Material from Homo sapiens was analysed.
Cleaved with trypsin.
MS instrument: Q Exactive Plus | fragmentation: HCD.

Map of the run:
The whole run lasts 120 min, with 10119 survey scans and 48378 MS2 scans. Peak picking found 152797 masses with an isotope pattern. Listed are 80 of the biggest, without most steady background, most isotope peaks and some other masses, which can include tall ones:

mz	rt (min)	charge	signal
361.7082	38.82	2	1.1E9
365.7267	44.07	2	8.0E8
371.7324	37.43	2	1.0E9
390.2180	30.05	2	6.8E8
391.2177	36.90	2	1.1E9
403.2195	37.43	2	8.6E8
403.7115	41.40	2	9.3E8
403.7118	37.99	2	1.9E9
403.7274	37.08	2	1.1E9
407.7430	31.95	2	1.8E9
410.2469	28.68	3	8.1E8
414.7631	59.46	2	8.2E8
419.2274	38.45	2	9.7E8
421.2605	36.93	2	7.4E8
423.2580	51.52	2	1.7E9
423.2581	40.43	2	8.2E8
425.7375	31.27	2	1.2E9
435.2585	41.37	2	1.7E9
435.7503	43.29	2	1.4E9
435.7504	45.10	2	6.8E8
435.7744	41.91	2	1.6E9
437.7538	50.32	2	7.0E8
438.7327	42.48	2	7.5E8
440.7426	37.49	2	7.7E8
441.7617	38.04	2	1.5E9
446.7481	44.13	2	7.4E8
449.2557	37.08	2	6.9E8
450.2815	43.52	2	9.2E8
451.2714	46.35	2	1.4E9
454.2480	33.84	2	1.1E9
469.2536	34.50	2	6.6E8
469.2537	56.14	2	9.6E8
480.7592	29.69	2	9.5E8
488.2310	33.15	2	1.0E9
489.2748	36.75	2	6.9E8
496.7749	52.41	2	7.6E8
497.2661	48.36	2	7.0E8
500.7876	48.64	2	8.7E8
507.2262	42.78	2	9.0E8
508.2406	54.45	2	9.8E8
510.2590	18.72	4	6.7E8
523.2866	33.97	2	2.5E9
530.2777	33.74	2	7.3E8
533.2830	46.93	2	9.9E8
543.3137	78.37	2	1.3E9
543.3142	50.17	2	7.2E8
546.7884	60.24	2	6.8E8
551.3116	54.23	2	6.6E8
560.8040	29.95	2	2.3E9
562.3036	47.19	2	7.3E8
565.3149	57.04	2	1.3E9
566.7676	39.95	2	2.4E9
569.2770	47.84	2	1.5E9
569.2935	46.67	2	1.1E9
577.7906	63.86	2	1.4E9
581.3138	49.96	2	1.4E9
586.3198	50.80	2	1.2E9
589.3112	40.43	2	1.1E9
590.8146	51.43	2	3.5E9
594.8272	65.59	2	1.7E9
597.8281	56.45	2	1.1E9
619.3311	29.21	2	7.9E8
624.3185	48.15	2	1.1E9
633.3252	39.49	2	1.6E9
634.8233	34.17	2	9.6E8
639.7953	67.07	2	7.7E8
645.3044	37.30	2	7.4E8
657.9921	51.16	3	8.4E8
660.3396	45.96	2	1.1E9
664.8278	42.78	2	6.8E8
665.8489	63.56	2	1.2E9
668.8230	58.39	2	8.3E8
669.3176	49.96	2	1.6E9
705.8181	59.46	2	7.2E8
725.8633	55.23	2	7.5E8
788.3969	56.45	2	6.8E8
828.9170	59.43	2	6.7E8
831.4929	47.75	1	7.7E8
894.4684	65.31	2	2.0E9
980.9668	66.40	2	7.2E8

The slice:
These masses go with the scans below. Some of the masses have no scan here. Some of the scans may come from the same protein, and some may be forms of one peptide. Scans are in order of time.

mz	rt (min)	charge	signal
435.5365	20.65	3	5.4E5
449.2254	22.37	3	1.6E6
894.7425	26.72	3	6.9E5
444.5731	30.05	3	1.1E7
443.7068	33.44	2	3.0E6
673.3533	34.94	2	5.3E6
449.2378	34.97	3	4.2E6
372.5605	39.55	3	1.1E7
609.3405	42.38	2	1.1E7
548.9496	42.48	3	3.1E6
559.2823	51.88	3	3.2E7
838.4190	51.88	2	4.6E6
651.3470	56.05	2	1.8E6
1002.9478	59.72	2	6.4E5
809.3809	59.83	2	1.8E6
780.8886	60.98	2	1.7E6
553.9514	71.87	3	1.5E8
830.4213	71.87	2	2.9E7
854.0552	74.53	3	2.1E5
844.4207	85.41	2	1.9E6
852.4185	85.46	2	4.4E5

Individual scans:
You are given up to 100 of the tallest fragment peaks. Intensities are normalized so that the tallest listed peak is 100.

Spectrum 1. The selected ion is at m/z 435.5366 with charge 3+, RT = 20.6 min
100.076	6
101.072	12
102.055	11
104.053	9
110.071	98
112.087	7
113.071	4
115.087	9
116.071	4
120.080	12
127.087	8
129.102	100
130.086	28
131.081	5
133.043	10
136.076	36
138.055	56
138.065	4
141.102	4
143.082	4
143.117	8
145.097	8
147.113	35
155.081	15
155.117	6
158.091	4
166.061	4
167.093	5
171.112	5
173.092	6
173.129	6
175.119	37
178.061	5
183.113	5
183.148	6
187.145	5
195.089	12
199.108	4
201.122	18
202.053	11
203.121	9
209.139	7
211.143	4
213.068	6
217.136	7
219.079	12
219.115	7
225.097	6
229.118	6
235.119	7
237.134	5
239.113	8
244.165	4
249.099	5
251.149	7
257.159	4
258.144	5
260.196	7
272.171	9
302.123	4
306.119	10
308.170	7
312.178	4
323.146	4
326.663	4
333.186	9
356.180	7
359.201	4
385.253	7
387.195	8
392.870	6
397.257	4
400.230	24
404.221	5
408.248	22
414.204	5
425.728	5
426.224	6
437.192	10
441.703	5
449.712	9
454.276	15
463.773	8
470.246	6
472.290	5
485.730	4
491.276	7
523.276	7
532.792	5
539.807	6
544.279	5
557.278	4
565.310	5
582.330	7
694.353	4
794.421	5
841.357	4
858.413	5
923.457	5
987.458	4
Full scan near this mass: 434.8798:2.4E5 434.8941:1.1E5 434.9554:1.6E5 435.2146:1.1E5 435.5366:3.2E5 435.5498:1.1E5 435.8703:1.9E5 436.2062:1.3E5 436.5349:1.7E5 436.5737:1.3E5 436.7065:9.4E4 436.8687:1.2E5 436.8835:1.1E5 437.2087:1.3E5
Matched peaks:
- 147.11: y1 +K
- 260.20: y2 +L
- 397.26: y3 +H
- 454.28: y4 +G
- 582.33: y5 +Q
- 858.41: y7 +EM[Oxidation]
- 987.46: y8 +E
- 219.08: b2 +AM[Oxidation]
- 129.10: y1-H2O
- 130.09: y1-NH3
- 565.31: y5-NH3
- 923.46: y8-CH4SO
- 155.08: b2-CH4SO
- 414.20: prec-CH4SO+++
- 308.17: GHL internal
- 323.15: QGH internal
- 101.07: Imm-Q
- 102.06: Imm-E
- 104.05: Imm-M
- 110.07: Imm-H
Proposed sequence: AM[Oxidation]VEEM[Oxidation]QGHLK
Certainty: almost certain
Source protein: Transducin beta-like protein 2 (TBL2, Q9Y4P3)

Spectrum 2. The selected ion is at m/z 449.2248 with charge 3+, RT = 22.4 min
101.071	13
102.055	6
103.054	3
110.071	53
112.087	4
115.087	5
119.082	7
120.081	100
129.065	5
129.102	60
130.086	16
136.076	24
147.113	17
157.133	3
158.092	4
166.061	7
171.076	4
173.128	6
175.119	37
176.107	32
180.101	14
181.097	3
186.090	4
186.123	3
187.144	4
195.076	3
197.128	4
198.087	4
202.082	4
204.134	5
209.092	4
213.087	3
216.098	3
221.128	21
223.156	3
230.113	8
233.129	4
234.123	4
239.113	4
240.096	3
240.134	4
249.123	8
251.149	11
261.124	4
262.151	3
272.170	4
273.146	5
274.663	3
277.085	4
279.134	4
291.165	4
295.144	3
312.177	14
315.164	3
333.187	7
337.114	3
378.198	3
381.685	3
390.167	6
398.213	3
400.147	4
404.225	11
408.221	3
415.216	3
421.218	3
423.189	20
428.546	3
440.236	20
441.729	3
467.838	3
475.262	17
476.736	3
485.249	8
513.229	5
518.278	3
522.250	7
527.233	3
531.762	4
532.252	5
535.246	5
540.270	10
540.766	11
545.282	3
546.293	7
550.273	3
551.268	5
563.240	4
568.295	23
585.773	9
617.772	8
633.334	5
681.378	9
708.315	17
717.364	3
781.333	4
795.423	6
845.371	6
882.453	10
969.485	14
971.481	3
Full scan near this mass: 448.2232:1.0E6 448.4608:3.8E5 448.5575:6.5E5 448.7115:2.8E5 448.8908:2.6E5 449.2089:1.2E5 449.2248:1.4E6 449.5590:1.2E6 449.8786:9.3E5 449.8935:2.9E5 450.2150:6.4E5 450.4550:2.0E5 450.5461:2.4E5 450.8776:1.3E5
Matched peaks:
- 175.12: y1 +R
- 312.18: y2 +H
- 440.24: y3 +Q
- 568.30: y4 +Q
- 681.38: y5 +L
- 795.42: y6 +N
- 398.21: y6++
- 882.45: y7 +S
- 441.73: y7++
- 969.49: y8 +S
- 485.25: y8++
- 249.12: b2 +FT
- 158.09: y1-NH3
- 551.27: y4-NH3
- 476.74: y8-NH3++
- 540.27: y9-H2O++
- 540.77: y9-NH3++
- 221.13: a2
- 198.09: QS-H2O internal
- 202.08: SN internal
- 216.10: QS internal
- 230.11: TQ internal
- 315.16: SNL internal
- 101.07: Imm-Q
- 110.07: Imm-H
- 112.09: Imm-R-NH3
- 120.08: Imm-F
Proposed sequence: FTQSSNLQQHR
Certainty: almost certain
Source protein: Zinc finger protein 526 (ZNF526, Q8TF50)
Probable second peptide in the scan: LM[Oxidation]ELHGEGSSSGK (3+), giving y1 147.11, y2 204.13, b2 261.12, y3 291.17, y4 378.20, b3 390.17, y6 522.25, y8 708.32, y9 845.37

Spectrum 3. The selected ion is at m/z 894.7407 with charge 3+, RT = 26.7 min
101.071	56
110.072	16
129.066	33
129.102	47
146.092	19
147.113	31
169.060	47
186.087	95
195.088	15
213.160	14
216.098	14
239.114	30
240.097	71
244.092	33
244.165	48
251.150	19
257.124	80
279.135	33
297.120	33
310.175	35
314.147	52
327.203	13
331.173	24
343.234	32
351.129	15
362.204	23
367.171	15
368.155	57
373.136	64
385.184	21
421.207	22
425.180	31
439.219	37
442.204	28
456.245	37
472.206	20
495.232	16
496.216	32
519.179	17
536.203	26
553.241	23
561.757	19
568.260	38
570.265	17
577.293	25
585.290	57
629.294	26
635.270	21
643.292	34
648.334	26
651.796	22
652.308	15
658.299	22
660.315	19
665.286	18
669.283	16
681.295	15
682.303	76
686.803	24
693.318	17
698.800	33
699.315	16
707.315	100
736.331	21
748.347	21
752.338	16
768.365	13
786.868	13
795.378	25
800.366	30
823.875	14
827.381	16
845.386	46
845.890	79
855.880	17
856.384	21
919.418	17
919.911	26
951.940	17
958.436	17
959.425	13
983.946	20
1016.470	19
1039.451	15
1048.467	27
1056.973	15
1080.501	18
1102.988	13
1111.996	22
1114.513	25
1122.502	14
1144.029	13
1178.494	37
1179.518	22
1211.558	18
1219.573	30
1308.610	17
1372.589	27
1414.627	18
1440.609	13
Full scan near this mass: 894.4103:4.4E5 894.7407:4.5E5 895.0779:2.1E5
Matched peaks:
- 147.11: y1 +K
- 362.20: y3 +SQ
- 577.29: y6 +GGT
- 648.33: y7 +A
- 795.38: y8 +M[Oxidation]
- 958.44: y9 +Y
- 658.30: y12++ +HGY
- 1372.59: y13 +G
- 686.80: y13++
- 736.33: y14++ +V
- 800.37: y16++ +GA
- 186.09: b2 +GQ
- 314.15: b3 +Q
- 442.20: b4 +Q
- 570.27: b5 +Q
- 129.10: y1-H2O
- 1114.51: y11-CH4SO
- 768.37: y16-CH4SO++
- 855.88: y17-NH3++
- 919.42: y18-H2O++
- 919.91: y18-NH3++
- 983.95: y19-NH3++
- 1112.00: y21-NH3++
- 169.06: b2-NH3
- 297.12: b3-NH3
- 425.18: b4-NH3
- 553.24: b5-NH3
- 681.30: b6-NH3
- 1122.50: b10-NH3
- 216.10: GGT internal
- 257.12: QGA internal
- 385.18: QQQ internal
- 101.07: Imm-Q
- 110.07: Imm-H
- 682.30: b6-NH3 M+1
- 856.38: y17-NH3++ M+1
Proposed sequence: GQQQQQQQQGAVGHGYYM[Oxidation]AGGTSQK at M+1
Certainty: less likely
Other candidates: GQQQQQ[Deamidated]QQQGAVGHGYYM[Oxidation]AGGTSQK, less likely; GQQQQQQQQ[Deamidated]GAVGHGYYM[Oxidation]AGGTSQK, less likely; GQQQQQQQ[Deamidated]QGAVGHGYYM[Oxidation]AGGTSQK, less likely
Source protein: Angiomotin-like protein 1 (AMOTL1, Q8IY63), if the peptide is right

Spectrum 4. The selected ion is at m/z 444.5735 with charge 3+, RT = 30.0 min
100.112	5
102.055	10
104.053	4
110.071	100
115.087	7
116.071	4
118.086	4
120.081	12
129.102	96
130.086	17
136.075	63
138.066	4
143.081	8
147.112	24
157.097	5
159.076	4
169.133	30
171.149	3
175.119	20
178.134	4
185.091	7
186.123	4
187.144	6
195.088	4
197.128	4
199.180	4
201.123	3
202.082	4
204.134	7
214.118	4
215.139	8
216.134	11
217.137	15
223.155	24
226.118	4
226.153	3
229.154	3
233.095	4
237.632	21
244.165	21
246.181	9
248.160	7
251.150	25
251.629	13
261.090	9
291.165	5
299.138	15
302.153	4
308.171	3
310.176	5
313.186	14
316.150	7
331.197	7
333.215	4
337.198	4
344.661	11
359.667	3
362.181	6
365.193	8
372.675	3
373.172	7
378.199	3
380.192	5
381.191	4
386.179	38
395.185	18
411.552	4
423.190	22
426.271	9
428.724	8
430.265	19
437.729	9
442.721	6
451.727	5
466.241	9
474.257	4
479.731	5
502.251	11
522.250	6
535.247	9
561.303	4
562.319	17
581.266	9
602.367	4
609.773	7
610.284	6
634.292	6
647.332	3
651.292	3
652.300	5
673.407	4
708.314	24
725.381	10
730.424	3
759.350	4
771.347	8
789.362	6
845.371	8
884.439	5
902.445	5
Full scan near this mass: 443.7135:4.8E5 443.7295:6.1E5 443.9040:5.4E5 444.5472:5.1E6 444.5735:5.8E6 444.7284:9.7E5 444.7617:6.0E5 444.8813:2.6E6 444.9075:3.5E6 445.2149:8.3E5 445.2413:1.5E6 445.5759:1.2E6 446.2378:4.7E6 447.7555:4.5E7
Matched peaks:
- 118.09: y1 +V
- 246.18: y2 +K
- 333.22: y3 +S
- 430.27: y4 +P
- 251.15: b2 +HL
- 308.17: b3 +G
- 365.19: b4 +G
- 502.25: b5 +H
- 251.63: b5++
- 316.15: b6++ +E
- 344.66: b7++ +G
- 789.36: b8 +T
- 395.19: b8++
- 902.45: b9 +I
- 451.73: b9++
- 229.15: y2-NH3
- 771.35: b8-H2O
- 386.18: b8-H2O++
- 884.44: b9-H2O
- 442.72: b9-H2O++
- 223.16: a2
- 337.20: a4
- 474.26: a5
- 313.19: PSK internal
- 426.27: IPSK internal
- 102.06: Imm-E
- 110.07: Imm-H
Proposed sequence: HLGGHEGTIPSKV
Certainty: almost certain
Source protein: Acyl-coenzyme A thioesterase 1 (ACOT1, Q86TX2) (or a close relative)
Probable second peptide in the scan: LMELHGEGSSSGK (3+), giving y1 147.11, y2 204.13, y3 291.17, y4 378.20, y6 522.25, y7 651.29, y8 708.31, y9 845.37

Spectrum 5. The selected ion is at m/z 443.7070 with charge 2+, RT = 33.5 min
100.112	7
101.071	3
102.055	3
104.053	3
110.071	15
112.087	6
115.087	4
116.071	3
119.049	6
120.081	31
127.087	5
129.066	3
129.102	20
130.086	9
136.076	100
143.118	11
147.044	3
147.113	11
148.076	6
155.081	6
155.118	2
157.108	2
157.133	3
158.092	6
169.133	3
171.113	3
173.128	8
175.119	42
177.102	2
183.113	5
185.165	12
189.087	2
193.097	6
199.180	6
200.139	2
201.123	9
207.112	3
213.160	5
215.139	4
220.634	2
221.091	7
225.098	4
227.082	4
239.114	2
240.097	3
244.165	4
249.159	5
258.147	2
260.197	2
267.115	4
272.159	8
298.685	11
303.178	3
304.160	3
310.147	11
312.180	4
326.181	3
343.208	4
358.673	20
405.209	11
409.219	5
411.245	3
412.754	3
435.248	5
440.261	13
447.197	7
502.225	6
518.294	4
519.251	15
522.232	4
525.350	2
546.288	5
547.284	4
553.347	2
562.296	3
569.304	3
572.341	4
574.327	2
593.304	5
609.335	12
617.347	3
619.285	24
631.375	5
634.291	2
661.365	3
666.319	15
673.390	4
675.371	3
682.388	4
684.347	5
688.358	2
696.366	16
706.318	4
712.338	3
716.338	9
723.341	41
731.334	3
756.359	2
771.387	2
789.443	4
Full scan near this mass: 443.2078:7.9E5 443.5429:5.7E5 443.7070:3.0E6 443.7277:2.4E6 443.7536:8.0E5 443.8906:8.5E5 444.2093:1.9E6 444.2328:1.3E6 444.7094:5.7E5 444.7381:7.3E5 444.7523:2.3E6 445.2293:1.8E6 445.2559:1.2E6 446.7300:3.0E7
Matched peaks:
- 175.12: y1 +R
- 304.16: y2 +E
- 405.21: y3 +T
- 519.25: y4 +N
- 666.32: y5 +F
- 723.34: y6 +G
- 221.09: b2 +YG
- 157.11: y1-H2O
- 158.09: y1-NH3
- 502.23: y4-NH3
- 706.32: y6-NH3
- 193.10: a2
- 102.06: Imm-E
- 112.09: Imm-R-NH3
- 120.08: Imm-F
- 136.08: Imm-Y
Proposed sequence: YGFNTER
Certainty: almost certain
Source protein: Putative ATP-dependent RNA helicase DHX57 (DHX57, Q6P158)

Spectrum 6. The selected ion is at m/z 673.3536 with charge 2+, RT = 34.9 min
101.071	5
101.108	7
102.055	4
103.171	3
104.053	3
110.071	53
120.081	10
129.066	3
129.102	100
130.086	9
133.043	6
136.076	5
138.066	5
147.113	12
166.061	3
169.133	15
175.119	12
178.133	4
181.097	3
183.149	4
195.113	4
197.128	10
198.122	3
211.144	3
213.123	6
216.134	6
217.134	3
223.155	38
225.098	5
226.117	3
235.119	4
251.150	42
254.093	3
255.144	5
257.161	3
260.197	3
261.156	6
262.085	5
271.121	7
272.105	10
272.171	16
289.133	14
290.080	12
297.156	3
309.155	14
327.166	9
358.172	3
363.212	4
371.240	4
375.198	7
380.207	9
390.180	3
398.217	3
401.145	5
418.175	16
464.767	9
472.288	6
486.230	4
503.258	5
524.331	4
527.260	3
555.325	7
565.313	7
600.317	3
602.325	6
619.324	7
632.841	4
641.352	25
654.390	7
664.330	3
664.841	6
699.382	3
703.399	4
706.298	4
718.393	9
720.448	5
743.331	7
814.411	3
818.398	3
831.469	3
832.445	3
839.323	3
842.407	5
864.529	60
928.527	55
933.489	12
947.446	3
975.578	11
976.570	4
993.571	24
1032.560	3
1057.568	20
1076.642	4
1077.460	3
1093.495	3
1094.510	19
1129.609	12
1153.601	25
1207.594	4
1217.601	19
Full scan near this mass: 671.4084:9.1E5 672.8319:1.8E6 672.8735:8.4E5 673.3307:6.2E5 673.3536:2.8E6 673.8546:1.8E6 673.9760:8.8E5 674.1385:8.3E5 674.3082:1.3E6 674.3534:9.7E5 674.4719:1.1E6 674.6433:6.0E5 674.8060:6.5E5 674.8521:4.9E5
Matched peaks:
- 175.12: y1 +R
- 272.17: y2 +P
- 371.24: y3 +V
- 472.29: y4 +T
- 619.32: y5 +M[Oxidation]
- 718.39: y6 +V
- 831.47: y7 +I
- 928.53: y8 +P
- 464.77: y8++
- 1057.57: y9 +E
- 1217.60: y10 +C[Carbamidomethyl]
- 289.13: b2 +KC[Carbamidomethyl]
- 418.18: b3 +E
- 255.14: y2-NH3
- 555.33: y5-CH4SO
- 654.39: y6-CH4SO
- 864.53: y8-CH4SO
- 993.57: y9-CH4SO
- 1153.60: y10-CH4SO
- 271.12: b2-H2O
- 272.11: b2-NH3
- 401.15: b3-NH3
- 101.11: a1
- 390.18: a3
- 641.35: prec-CH4SO++
- 664.84: prec-NH3++
- 102.06: Imm-E
- 104.05: Imm-M
- 133.04: Imm-C(cam)
Proposed sequence: KC[Carbamidomethyl]EPIVM[Oxidation]TVPR
Certainty: almost certain
Source protein: Coronin-1B (CORO1B, Q9BR76)
Probable second peptide in the scan: HLFETDVQNNK (2+), giving y1 147.11, b2 251.15, y2 261.16, y3 375.20, b3 398.22, y4 503.26, b4 527.26, y5 602.33, b6 743.33, y7 818.40, b7 842.41, y8 947.45, y9 1094.51, y10 1207.59

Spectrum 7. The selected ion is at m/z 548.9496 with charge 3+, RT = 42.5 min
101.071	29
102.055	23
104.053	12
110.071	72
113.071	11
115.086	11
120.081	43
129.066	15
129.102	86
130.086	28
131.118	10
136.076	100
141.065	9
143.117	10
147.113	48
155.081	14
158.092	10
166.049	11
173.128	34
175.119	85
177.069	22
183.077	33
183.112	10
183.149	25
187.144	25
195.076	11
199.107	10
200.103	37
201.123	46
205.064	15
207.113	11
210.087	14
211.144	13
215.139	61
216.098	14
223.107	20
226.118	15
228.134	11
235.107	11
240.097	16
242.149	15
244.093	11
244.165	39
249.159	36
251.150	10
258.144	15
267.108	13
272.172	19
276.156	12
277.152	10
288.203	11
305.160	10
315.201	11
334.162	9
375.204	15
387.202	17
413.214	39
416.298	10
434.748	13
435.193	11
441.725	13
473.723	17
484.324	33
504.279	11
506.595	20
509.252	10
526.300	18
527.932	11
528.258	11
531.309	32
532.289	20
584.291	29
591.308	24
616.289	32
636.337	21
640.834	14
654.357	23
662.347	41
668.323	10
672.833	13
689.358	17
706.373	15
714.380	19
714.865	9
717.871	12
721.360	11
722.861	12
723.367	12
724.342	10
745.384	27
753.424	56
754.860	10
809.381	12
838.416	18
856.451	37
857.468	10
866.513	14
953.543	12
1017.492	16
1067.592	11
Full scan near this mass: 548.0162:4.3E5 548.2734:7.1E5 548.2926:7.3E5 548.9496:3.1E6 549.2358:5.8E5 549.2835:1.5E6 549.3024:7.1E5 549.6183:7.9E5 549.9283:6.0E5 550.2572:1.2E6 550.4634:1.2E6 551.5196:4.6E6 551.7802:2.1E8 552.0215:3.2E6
Matched peaks:
- 147.11: y1 +K
- 276.16: y2 +E
- 413.21: y3 +H
- 207.11: y3++
- 526.30: y4 +I
- 654.36: y5 +Q
- 753.42: y6 +V
- 866.51: y7 +I
- 953.54: y8 +S
- 1067.59: y9 +N
- 723.37: y12++ +QSY
- 200.10: b2 +AQ
- 129.10: y1-H2O
- 130.09: y1-NH3
- 258.14: y2-H2O
- 714.87: y12-NH3++
- 183.08: b2-NH3
- 101.07: Imm-Q
- 102.06: Imm-E
- 110.07: Imm-H
- 136.08: Imm-Y
Proposed sequence: AQQSYNSIVQIHEK
Certainty: almost certain
Source protein: Ubiquitin-conjugating enzyme E2 Q2 (UBE2Q2, Q8WVN8)
Probable second peptide in the scan: M[Oxidation]GPLGLDHM[Oxidation]ASSIER (3+), giving y1 175.12, b2 205.06, y4 504.28, y5 591.31, y6 662.35, y7 809.38

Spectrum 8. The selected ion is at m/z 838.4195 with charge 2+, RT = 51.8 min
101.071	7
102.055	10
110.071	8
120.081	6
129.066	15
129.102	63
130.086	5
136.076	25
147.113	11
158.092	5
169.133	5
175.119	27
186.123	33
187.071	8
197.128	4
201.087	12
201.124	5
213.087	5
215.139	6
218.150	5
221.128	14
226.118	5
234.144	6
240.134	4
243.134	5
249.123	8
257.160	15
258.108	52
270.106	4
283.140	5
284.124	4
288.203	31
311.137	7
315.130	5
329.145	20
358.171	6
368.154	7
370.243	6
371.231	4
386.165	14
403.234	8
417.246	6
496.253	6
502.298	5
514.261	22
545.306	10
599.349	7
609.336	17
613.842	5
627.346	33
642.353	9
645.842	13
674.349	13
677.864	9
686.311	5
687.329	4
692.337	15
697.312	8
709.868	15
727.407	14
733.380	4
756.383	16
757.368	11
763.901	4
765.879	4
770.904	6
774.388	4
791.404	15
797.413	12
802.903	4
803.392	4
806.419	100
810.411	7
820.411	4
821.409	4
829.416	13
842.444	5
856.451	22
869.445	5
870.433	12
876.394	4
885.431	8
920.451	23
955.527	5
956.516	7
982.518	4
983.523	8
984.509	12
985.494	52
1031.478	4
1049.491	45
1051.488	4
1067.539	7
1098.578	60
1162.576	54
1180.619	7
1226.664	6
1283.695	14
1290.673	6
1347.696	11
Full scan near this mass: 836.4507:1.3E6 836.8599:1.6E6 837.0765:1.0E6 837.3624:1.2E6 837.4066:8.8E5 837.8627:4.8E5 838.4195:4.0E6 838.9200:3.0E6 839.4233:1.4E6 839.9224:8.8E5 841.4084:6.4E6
Matched peaks:
- 175.12: y1 +R
- 288.20: y2 +L
- 417.25: y3 +E
- 545.31: y4 +Q
- 692.34: y5 +M[Oxidation]
- 791.40: y6 +V
- 920.45: y7 +E
- 1049.49: y8 +E
- 1162.58: y9 +L
- 1290.67: y10 +K
- 645.84: y10++
- 1347.70: y11 +G
- 674.35: y11++
- 709.87: y12++ +A
- 774.39: y13++ +E
- 802.90: y14++ +G
- 129.07: b2 +AG
- 258.11: b3 +E
- 329.15: b4 +A
- 386.17: b5 +G
- 514.26: b6 +K
- 627.35: b7 +L
- 756.38: b8 +E
- 885.43: b9 +E
- 984.51: b10 +V
- 158.09: y1-NH3
- 727.41: y6-CH4SO
- 856.45: y7-CH4SO
- 985.49: y8-CH4SO
- 1031.48: y8-H2O
- 1098.58: y9-CH4SO
- 613.84: y10-CH4SO++
- 1283.70: y11-CH4SO
- 642.35: y11-CH4SO++
- 765.88: y13-NH3++
- 770.90: y14-CH4SO++
- 311.14: b4-H2O
- 368.15: b5-H2O
- 496.25: b6-H2O
- 609.34: b7-H2O
- 1067.54: b11-CH4SO
- 686.31: b13-NH3++
- 101.07: a2
- 358.17: a5
- 599.35: a7
- 806.42: prec-CH4SO++
- 829.42: prec-H2O++
- 186.12: GK internal
- 187.07: GE internal
- 201.09: EA internal
- 215.14: LE-CO internal
- 243.13: LE internal
- 257.16: AGK internal
- 315.13: GEAG internal
- 370.24: AGKL internal
- 371.23: KLE internal
- 102.06: Imm-E
Proposed sequence: AGEAGKLEEVM[Oxidation]QELR
Certainty: almost certain
Source protein: Coronin-1B (CORO1B, Q9BR76)

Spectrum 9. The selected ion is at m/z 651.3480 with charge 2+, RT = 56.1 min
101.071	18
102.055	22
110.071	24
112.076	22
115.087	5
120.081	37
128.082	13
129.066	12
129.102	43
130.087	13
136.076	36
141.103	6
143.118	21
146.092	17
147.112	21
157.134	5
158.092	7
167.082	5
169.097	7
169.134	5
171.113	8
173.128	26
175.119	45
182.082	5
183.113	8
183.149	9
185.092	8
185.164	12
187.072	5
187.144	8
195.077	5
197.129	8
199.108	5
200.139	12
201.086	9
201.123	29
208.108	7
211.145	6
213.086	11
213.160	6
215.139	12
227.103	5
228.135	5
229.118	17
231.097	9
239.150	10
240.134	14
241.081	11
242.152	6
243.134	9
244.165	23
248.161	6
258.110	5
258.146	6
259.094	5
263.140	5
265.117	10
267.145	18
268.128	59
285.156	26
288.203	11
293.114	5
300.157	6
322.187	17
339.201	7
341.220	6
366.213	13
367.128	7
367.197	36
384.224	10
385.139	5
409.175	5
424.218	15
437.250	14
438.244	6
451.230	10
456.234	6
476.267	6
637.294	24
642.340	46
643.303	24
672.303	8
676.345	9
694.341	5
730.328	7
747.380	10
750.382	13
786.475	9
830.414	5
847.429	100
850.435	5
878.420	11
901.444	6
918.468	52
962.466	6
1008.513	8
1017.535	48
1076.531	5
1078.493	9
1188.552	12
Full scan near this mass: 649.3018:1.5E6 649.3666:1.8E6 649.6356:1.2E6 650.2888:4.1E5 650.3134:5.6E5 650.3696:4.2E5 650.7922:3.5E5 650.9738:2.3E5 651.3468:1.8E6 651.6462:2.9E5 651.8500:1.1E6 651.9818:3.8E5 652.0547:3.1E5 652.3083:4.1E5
Matched peaks:
- 175.12: y1 +R
- 322.19: y2 +F
- 451.23: y3 +E
- 637.29: y5 +GE
- 750.38: y6 +L
- 847.43: y7 +P
- 424.22: y7++
- 918.47: y8 +A
- 1017.54: y9 +V
- 285.16: b2 +QK[Formyl]
- 384.22: b3 +V
- 158.09: y1-NH3
- 901.44: y8-NH3
- 267.15: b2-H2O
- 268.13: b2-NH3
- 366.21: b3-H2O
- 367.20: b3-NH3
- 437.25: b4-H2O
- 101.07: a1
- 642.34: prec-H2O++
- 141.10: AP-CO internal
- 143.12: VA-CO internal
- 169.10: AP internal
- 171.11: VA internal
- 183.15: PL-CO internal
- 187.07: GE internal
- 211.15: PL internal
- 231.10: EE-CO internal
- 241.08: EE-H2O internal
- 259.09: EE internal
- 300.16: LGE internal
- 339.20: APLG internal
- 102.06: Imm-E
- 120.08: Imm-F
Proposed sequence: QK[Formyl]VAPLGEEFR
Certainty: about even
Other candidates: [Formyl]-QKVAPLGEEFR, about even
Source protein: Apolipoprotein A-I (APOA1, P15497, Bos taurus), a common contaminant

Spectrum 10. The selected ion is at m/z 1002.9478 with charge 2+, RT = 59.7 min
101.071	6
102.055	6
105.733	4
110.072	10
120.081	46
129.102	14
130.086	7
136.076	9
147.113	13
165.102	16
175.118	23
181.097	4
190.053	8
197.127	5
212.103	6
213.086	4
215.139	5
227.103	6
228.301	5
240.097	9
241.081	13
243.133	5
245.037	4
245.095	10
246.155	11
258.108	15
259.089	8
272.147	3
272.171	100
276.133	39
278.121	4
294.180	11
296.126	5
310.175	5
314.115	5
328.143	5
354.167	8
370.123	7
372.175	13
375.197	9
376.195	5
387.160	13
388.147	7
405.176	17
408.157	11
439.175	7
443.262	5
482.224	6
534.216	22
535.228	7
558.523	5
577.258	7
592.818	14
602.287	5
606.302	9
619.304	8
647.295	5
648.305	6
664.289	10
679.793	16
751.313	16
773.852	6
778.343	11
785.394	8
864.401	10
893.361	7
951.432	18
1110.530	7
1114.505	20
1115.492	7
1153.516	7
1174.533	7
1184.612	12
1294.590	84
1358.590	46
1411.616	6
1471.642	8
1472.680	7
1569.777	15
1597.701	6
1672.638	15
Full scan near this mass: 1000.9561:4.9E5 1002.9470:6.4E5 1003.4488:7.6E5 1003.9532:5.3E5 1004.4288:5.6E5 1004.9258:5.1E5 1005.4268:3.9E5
Matched peaks:
- 175.12: y1 +R
- 246.16: y2 +A
- 375.20: y3 +E
- 577.26: y5 +SD
- 664.29: y6 +S
- 751.31: y7 +S
- 864.40: y8 +L
- 951.43: y9 +S
- 1114.51: y10 +Y
- 1358.59: y12 +PM[Oxidation]
- 679.79: y12++
- 276.13: b2 +FQ
- 405.18: b3 +E
- 534.22: b4 +E
- 647.30: b5 +L
- 1294.59: y12-CH4SO
- 387.16: b3-H2O
- 388.15: b3-NH3
- 1411.62: b12-NH3
- 619.30: a5
- 372.18: EEL internal
- 408.16: PM[Oxidation]Y internal
- 101.07: Imm-Q
- 102.06: Imm-E
- 120.08: Imm-F
- 136.08: Imm-Y
Proposed sequence: FQEELPM[Oxidation]YSLSSSDEAR
Certainty: almost certain
Source protein: Ubiquitin-conjugating enzyme E2 variant 3 (UEVLD, Q8IX04)

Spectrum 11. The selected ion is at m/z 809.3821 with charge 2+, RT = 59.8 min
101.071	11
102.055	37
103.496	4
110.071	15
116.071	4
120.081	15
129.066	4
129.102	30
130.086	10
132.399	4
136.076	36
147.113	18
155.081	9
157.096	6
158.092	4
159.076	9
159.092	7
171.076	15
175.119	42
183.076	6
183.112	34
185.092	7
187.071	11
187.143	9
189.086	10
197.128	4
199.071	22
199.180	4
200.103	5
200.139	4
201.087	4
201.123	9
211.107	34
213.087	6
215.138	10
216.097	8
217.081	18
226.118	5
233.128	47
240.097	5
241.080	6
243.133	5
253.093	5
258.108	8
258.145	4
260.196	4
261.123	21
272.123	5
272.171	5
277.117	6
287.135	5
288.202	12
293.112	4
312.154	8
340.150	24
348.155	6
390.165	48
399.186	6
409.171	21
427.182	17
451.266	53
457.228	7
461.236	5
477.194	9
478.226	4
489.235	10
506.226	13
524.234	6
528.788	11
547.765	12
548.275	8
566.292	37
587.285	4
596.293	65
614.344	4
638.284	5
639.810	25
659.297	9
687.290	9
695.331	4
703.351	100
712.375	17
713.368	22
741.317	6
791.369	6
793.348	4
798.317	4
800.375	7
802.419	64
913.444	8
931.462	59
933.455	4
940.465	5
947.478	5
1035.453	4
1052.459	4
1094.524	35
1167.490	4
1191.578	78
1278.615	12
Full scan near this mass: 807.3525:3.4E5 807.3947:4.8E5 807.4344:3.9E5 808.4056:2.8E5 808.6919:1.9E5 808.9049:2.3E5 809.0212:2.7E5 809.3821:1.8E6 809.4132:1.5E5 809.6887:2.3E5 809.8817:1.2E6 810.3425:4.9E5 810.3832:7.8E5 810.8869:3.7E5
Matched peaks:
- 175.12: y1 +R
- 288.20: y2 +I
- 451.27: y3 +Y
- 566.29: y4 +D
- 703.35: y5 +H
- 802.42: y6 +V
- 931.46: y7 +E
- 1094.52: y8 +Y
- 547.77: y8++
- 1191.58: y9 +P
- 596.29: y9++
- 1278.62: y10 +S
- 639.81: y10++
- 695.33: y11++ +E[Dehydrated]
- 340.15: b3 +EVE[Dehydrated]
- 427.18: b4 +S
- 524.23: b5 +P
- 1052.46: b9
- 1167.49: b10 +D
- 158.09: y1-NH3
- 913.44: y7-H2O
- 457.23: y7-H2O++
- 587.29: y9-H2O++
- 211.11: b2-H2O
- 409.17: b4-H2O
- 506.23: b5-H2O
- 102.06: a1
- 201.12: a2
- 312.15: a3
- 399.19: a4
- 800.38: prec-H2O++
- 157.10: SP-CO internal
- 171.08: E[Dehydrated]S-CO internal
- 185.09: SP internal
- 199.07: E[Dehydrated]S internal
- 233.13: PY-CO internal
- 253.09: HD internal
- 261.12: PY internal
- 293.11: YE internal
- 348.16: SPY internal
- 390.17: PYE internal
- 477.19: SPYE internal
- 489.24: PYEV internal
- 741.32: PYEVHD internal
- 110.07: Imm-H
- 136.08: Imm-Y
Proposed sequence: EVE[Dehydrated]SPYEVHDYIR
Certainty: more likely than not
Other candidates: E[Dehydrated]VESPYEVHDYIR, less likely
Source protein: GRB10-interacting GYF protein 2 (GIGYF2, Q6Y7W6)

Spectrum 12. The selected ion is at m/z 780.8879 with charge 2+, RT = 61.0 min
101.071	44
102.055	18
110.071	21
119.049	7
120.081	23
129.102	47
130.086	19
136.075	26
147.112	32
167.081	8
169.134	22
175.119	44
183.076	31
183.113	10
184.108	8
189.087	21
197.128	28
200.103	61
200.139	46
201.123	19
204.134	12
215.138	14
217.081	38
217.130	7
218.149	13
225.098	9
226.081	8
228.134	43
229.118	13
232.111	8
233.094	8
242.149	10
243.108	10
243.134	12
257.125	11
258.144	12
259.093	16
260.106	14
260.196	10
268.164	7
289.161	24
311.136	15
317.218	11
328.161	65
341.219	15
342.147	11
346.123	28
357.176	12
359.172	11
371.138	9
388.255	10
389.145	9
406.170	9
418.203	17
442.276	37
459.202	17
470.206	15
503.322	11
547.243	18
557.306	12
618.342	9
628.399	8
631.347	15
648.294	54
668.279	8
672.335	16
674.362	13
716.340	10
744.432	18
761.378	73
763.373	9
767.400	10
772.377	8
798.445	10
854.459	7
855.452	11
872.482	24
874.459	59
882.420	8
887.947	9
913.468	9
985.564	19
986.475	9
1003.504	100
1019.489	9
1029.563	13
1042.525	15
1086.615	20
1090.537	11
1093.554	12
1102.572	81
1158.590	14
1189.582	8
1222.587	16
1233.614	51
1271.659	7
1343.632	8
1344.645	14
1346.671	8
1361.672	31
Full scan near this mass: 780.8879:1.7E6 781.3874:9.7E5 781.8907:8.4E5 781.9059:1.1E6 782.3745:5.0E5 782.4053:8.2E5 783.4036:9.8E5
Matched peaks:
- 175.12: y1 +R
- 289.16: y2 +N
- 418.20: y3 +E
- 547.24: y4 +E
- 648.29: y5 +T
- 761.38: y6 +L
- 874.46: y7 +I
- 1003.50: y8 +E
- 1102.57: y9 +V
- 1233.61: y10 +M
- 1361.67: y11 +Q
- 200.10: b2 +AQ
- 328.16: b3 +Q
- 459.20: b4 +M
- 986.48: y8-NH3
- 1344.65: y11-NH3
- 672.34: y11-H2O++
- 183.08: b2-NH3
- 311.14: b3-NH3
- 772.38: prec-NH3++
- 359.17: QMV internal
- 101.07: Imm-Q
- 102.06: Imm-E
Proposed sequence: AQQMVEILTEENR
Certainty: almost certain
Source protein: Angiomotin-like protein 1 (AMOTL1, Q8IY63)

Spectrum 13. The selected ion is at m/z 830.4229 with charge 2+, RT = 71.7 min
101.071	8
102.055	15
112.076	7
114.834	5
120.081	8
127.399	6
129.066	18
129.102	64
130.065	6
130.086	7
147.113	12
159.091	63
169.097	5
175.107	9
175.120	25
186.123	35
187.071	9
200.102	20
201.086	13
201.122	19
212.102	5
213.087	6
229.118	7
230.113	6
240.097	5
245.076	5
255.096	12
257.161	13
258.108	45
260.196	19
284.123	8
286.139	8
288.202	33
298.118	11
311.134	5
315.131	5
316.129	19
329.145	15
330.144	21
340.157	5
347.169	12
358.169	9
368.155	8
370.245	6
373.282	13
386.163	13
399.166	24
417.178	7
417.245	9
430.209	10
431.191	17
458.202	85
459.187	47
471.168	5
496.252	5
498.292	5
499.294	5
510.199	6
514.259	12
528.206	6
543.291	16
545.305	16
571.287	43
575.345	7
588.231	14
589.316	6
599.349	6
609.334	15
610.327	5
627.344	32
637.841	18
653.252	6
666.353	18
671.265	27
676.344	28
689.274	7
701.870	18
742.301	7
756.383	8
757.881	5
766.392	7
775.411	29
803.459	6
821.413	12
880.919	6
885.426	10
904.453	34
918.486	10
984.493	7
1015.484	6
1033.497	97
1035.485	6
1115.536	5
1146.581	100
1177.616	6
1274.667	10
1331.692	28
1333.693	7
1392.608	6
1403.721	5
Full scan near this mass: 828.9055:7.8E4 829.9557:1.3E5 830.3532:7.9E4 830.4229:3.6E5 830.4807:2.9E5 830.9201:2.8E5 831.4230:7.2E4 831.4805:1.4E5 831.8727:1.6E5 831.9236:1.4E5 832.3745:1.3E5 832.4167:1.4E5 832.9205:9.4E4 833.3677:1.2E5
Against scan 8, this peptide measures about 15.99 Da lighter. The peaks in common include that scan's b7, b8, b9, b10, y1, y2, y3 and y4. Moved by the same mass: that scan's y5 to 676.34, y6 to 775.41, y7 to 904.45, y8 to 1033.50, y9 to 1146.58.
Matched peaks:
- 175.12: y1 +R
- 288.20: y2 +L
- 417.25: y3 +E
- 545.31: y4 +Q
- 676.34: y5 +M
- 775.41: y6 +V
- 904.45: y7 +E
- 1033.50: y8 +E
- 1146.58: y9 +L
- 1274.67: y10 +K
- 637.84: y10++
- 1331.69: y11 +G
- 666.35: y11++
- 701.87: y12++ +A
- 766.39: y13++ +E
- 129.07: b2 +AG
- 258.11: b3 +E
- 329.15: b4 +A
- 386.16: b5 +G
- 514.26: b6 +K
- 627.34: b7 +L
- 756.38: b8 +E
- 885.43: b9 +E
- 984.49: b10 +V
- 1115.54: b11 +M
- 1015.48: y8-H2O
- 757.88: y13-NH3++
- 240.10: b3-H2O
- 311.13: b4-H2O
- 368.16: b5-H2O
- 496.25: b6-H2O
- 609.33: b7-H2O
- 101.07: a2
- 230.11: a3
- 358.17: a5
- 599.35: a7
- 821.41: prec-H2O++
- 186.12: GK internal
- 187.07: GE internal
- 201.09: EA internal
- 201.12: EV-CO internal
- 229.12: EV internal
- 257.16: AGK internal
- 315.13: GEAG internal
- 370.25: AGKL internal
- 102.06: Imm-E
Proposed sequence: AGEAGKLEEVMQELR
Certainty: almost certain
Source protein: Coronin-1B (CORO1B, Q9BR76)

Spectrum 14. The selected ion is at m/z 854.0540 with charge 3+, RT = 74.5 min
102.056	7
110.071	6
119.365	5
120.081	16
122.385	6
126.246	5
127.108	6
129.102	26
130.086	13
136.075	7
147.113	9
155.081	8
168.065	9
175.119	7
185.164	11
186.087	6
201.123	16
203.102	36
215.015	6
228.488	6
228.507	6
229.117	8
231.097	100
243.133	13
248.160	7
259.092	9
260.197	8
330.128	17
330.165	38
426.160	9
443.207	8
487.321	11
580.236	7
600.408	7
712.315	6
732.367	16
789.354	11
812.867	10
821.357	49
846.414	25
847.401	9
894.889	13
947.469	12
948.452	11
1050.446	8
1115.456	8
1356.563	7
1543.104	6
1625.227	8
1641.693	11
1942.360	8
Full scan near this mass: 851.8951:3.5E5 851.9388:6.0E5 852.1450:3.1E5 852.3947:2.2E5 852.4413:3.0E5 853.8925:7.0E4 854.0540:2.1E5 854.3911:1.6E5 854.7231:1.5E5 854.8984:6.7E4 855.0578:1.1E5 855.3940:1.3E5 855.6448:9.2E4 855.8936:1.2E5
Matched peaks:
- 147.11: y1 +K
- 248.16: y2 +T
- 846.41: y7
- 947.47: y8 +T
- 1641.69: y14
- 821.36: y14++
- 894.89: y15++ +F
- 231.10: b2 +TE
- 330.17: b3 +V
- 129.10: y1-H2O
- 130.09: y1-NH3
- 789.35: y14-CH4SO++
- 1050.45: y18-H2O++
- 203.10: a2
- 155.08: PG internal
- 201.12: EV-CO internal
- 229.12: EV internal
- 243.13: IE internal
- 259.09: EE internal
- 330.13: EEA internal
- 102.06: Imm-E
- 120.08: Imm-F
Proposed sequence: TEVIEEAFPGMFM[Oxidation]DTPEDEKTK
Certainty: about even
Other candidates: TEVIEEAFPGM[Oxidation]FMDTPEDEKTK, less likely
Source protein: Mediator of RNA polymerase II transcription subunit 23 (MED23, Q9ULK4)

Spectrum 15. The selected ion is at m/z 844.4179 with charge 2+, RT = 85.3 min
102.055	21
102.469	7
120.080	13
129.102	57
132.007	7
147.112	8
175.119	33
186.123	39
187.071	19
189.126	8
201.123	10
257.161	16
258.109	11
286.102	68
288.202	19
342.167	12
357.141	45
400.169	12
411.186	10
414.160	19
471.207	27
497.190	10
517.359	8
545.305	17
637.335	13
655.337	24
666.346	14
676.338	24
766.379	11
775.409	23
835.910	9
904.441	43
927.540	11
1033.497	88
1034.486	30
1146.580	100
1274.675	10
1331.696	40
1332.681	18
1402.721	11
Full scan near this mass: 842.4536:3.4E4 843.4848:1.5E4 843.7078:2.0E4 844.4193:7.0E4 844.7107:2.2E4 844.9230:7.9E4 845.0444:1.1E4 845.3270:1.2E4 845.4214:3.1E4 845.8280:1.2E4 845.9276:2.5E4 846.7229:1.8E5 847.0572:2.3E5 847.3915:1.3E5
Relative to scan 13, this peptide measures about 27.99 Da heavier. Shared peaks include scan 13's y6, y7, y8, y9, y10, y11, y11++ and y13++. Shifted by that mass: scan 13's b3 to 286.10, b4 to 357.14, b5 to 414.16, b7 to 655.34.
Matched peaks:
- 175.12: y1 +R
- 288.20: y2 +L
- 545.31: y4 +QE
- 676.34: y5 +M
- 775.41: y6 +V
- 904.44: y7 +E
- 1033.50: y8 +E
- 1146.58: y9 +L
- 1274.68: y10 +K
- 1331.70: y11 +G
- 666.35: y11++
- 1402.72: y12 +A
- 766.38: y13++ +E
- 286.10: b3 +[Formyl]-AGE
- 357.14: b4 +A
- 414.16: b5 +G
- 655.34: b7 +KL
- 637.34: b7-H2O
- 258.11: a3
- 835.91: prec-NH3++
- 186.12: GK internal
- 187.07: GE internal
- 257.16: AGK internal
- 102.06: Imm-E
Proposed sequence: [Formyl]-AGEAGKLEEVMQELR
Certainty: highly likely
Source protein: Coronin-1B (CORO1B, Q9BR76)

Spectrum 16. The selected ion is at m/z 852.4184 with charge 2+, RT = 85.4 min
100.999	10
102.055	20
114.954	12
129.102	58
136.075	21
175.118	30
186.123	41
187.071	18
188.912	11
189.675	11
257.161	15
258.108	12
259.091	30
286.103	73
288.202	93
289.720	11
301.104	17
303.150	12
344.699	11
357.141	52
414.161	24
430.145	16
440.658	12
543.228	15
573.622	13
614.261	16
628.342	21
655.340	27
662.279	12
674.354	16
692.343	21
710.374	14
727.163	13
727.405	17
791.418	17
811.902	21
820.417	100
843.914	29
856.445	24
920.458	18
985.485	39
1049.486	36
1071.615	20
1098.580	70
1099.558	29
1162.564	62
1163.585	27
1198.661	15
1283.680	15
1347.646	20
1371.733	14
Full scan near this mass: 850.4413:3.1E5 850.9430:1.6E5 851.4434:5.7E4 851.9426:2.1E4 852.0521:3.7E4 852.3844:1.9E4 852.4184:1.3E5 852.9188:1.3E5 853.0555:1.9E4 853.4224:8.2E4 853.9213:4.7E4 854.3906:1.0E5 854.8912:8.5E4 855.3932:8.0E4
Compared with scan 15, this peptide measures about 16.00 Da heavier. Shared peaks include scan 15's b3, b4, b5, b7, y1 and y2. Moved by the same mass: that scan's y5 to 692.34, y6 to 791.42, y7 to 920.46, y8 to 1049.49, y9 to 1162.56.
Matched peaks:
- 175.12: y1 +R
- 288.20: y2 +L
- 692.34: y5 +M[Oxidation]QE
- 791.42: y6 +V
- 920.46: y7 +E
- 1049.49: y8 +E
- 1162.56: y9 +L
- 674.35: y11++ +GK
- 286.10: b3 +[Formyl]-AGE
- 357.14: b4 +A
- 414.16: b5 +G
- 655.34: b7 +KL
- 628.34: y5-CH4SO
- 727.41: y6-CH4SO
- 1098.58: y9-CH4SO
- 258.11: a3
- 820.42: prec-CH4SO++
- 843.91: prec-NH3++
- 257.16: AGK internal
- 102.06: Imm-E
Proposed sequence: [Formyl]-AGEAGKLEEVM[Oxidation]QELR
Certainty: highly likely
Source protein: Coronin-1B (CORO1B, Q9BR76)

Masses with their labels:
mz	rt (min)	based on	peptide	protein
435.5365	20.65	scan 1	AM[Oxidation]VEEM[Oxidation]QGHLK	TBL2
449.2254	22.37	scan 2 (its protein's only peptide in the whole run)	FTQSSNLQQHR	ZNF526 (rests on one peptide)
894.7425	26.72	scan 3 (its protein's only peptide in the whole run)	GQQQQQQQQGAVGHGYYM[Oxidation]AGGTSQK at M+1 (only a guess)	AMOTL1, if the peptide is right (rests on one peptide)
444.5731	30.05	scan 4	HLGGHEGTIPSKV	ACOT1 (or a close relative)
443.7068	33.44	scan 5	YGFNTER	DHX57
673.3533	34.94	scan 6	KC[Carbamidomethyl]EPIVM[Oxidation]TVPR	CORO1B
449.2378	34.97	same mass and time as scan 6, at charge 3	KC[Carbamidomethyl]EPIVM[Oxidation]TVPR	CORO1B
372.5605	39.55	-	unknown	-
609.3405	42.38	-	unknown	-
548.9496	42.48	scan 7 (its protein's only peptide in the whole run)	AQQSYNSIVQIHEK	UBE2Q2 (rests on one peptide)
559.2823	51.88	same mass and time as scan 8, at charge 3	AGEAGKLEEVM[Oxidation]QELR	CORO1B
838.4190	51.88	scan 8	AGEAGKLEEVM[Oxidation]QELR	CORO1B
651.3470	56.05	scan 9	QK[Formyl]VAPLGEEFR (site uncertain)	APOA1 of Bos taurus, a contaminant
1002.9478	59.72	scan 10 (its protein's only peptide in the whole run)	FQEELPM[Oxidation]YSLSSSDEAR	UEVLD (rests on one peptide)
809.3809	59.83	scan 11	EVE[Dehydrated]SPYEVHDYIR (site uncertain)	GIGYF2
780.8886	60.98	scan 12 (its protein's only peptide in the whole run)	AQQMVEILTEENR	AMOTL1 (rests on one peptide)
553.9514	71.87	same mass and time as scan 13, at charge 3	AGEAGKLEEVMQELR	CORO1B
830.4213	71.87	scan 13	AGEAGKLEEVMQELR	CORO1B
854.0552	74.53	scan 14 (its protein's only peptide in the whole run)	TEVIEEAFPGMFM[Oxidation]DTPEDEKTK (site uncertain)	MED23 (rests on one peptide)
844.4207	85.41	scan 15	[Formyl]-AGEAGKLEEVMQELR	CORO1B
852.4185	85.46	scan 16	[Formyl]-AGEAGKLEEVM[Oxidation]QELR	CORO1B

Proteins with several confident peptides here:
- Scans 6, 8, 13, 15 and 16: 2 peptides of Coronin-1B (CORO1B, Q9BR76). These scans cover residues 344-354 and 447-461 of its 489 residues.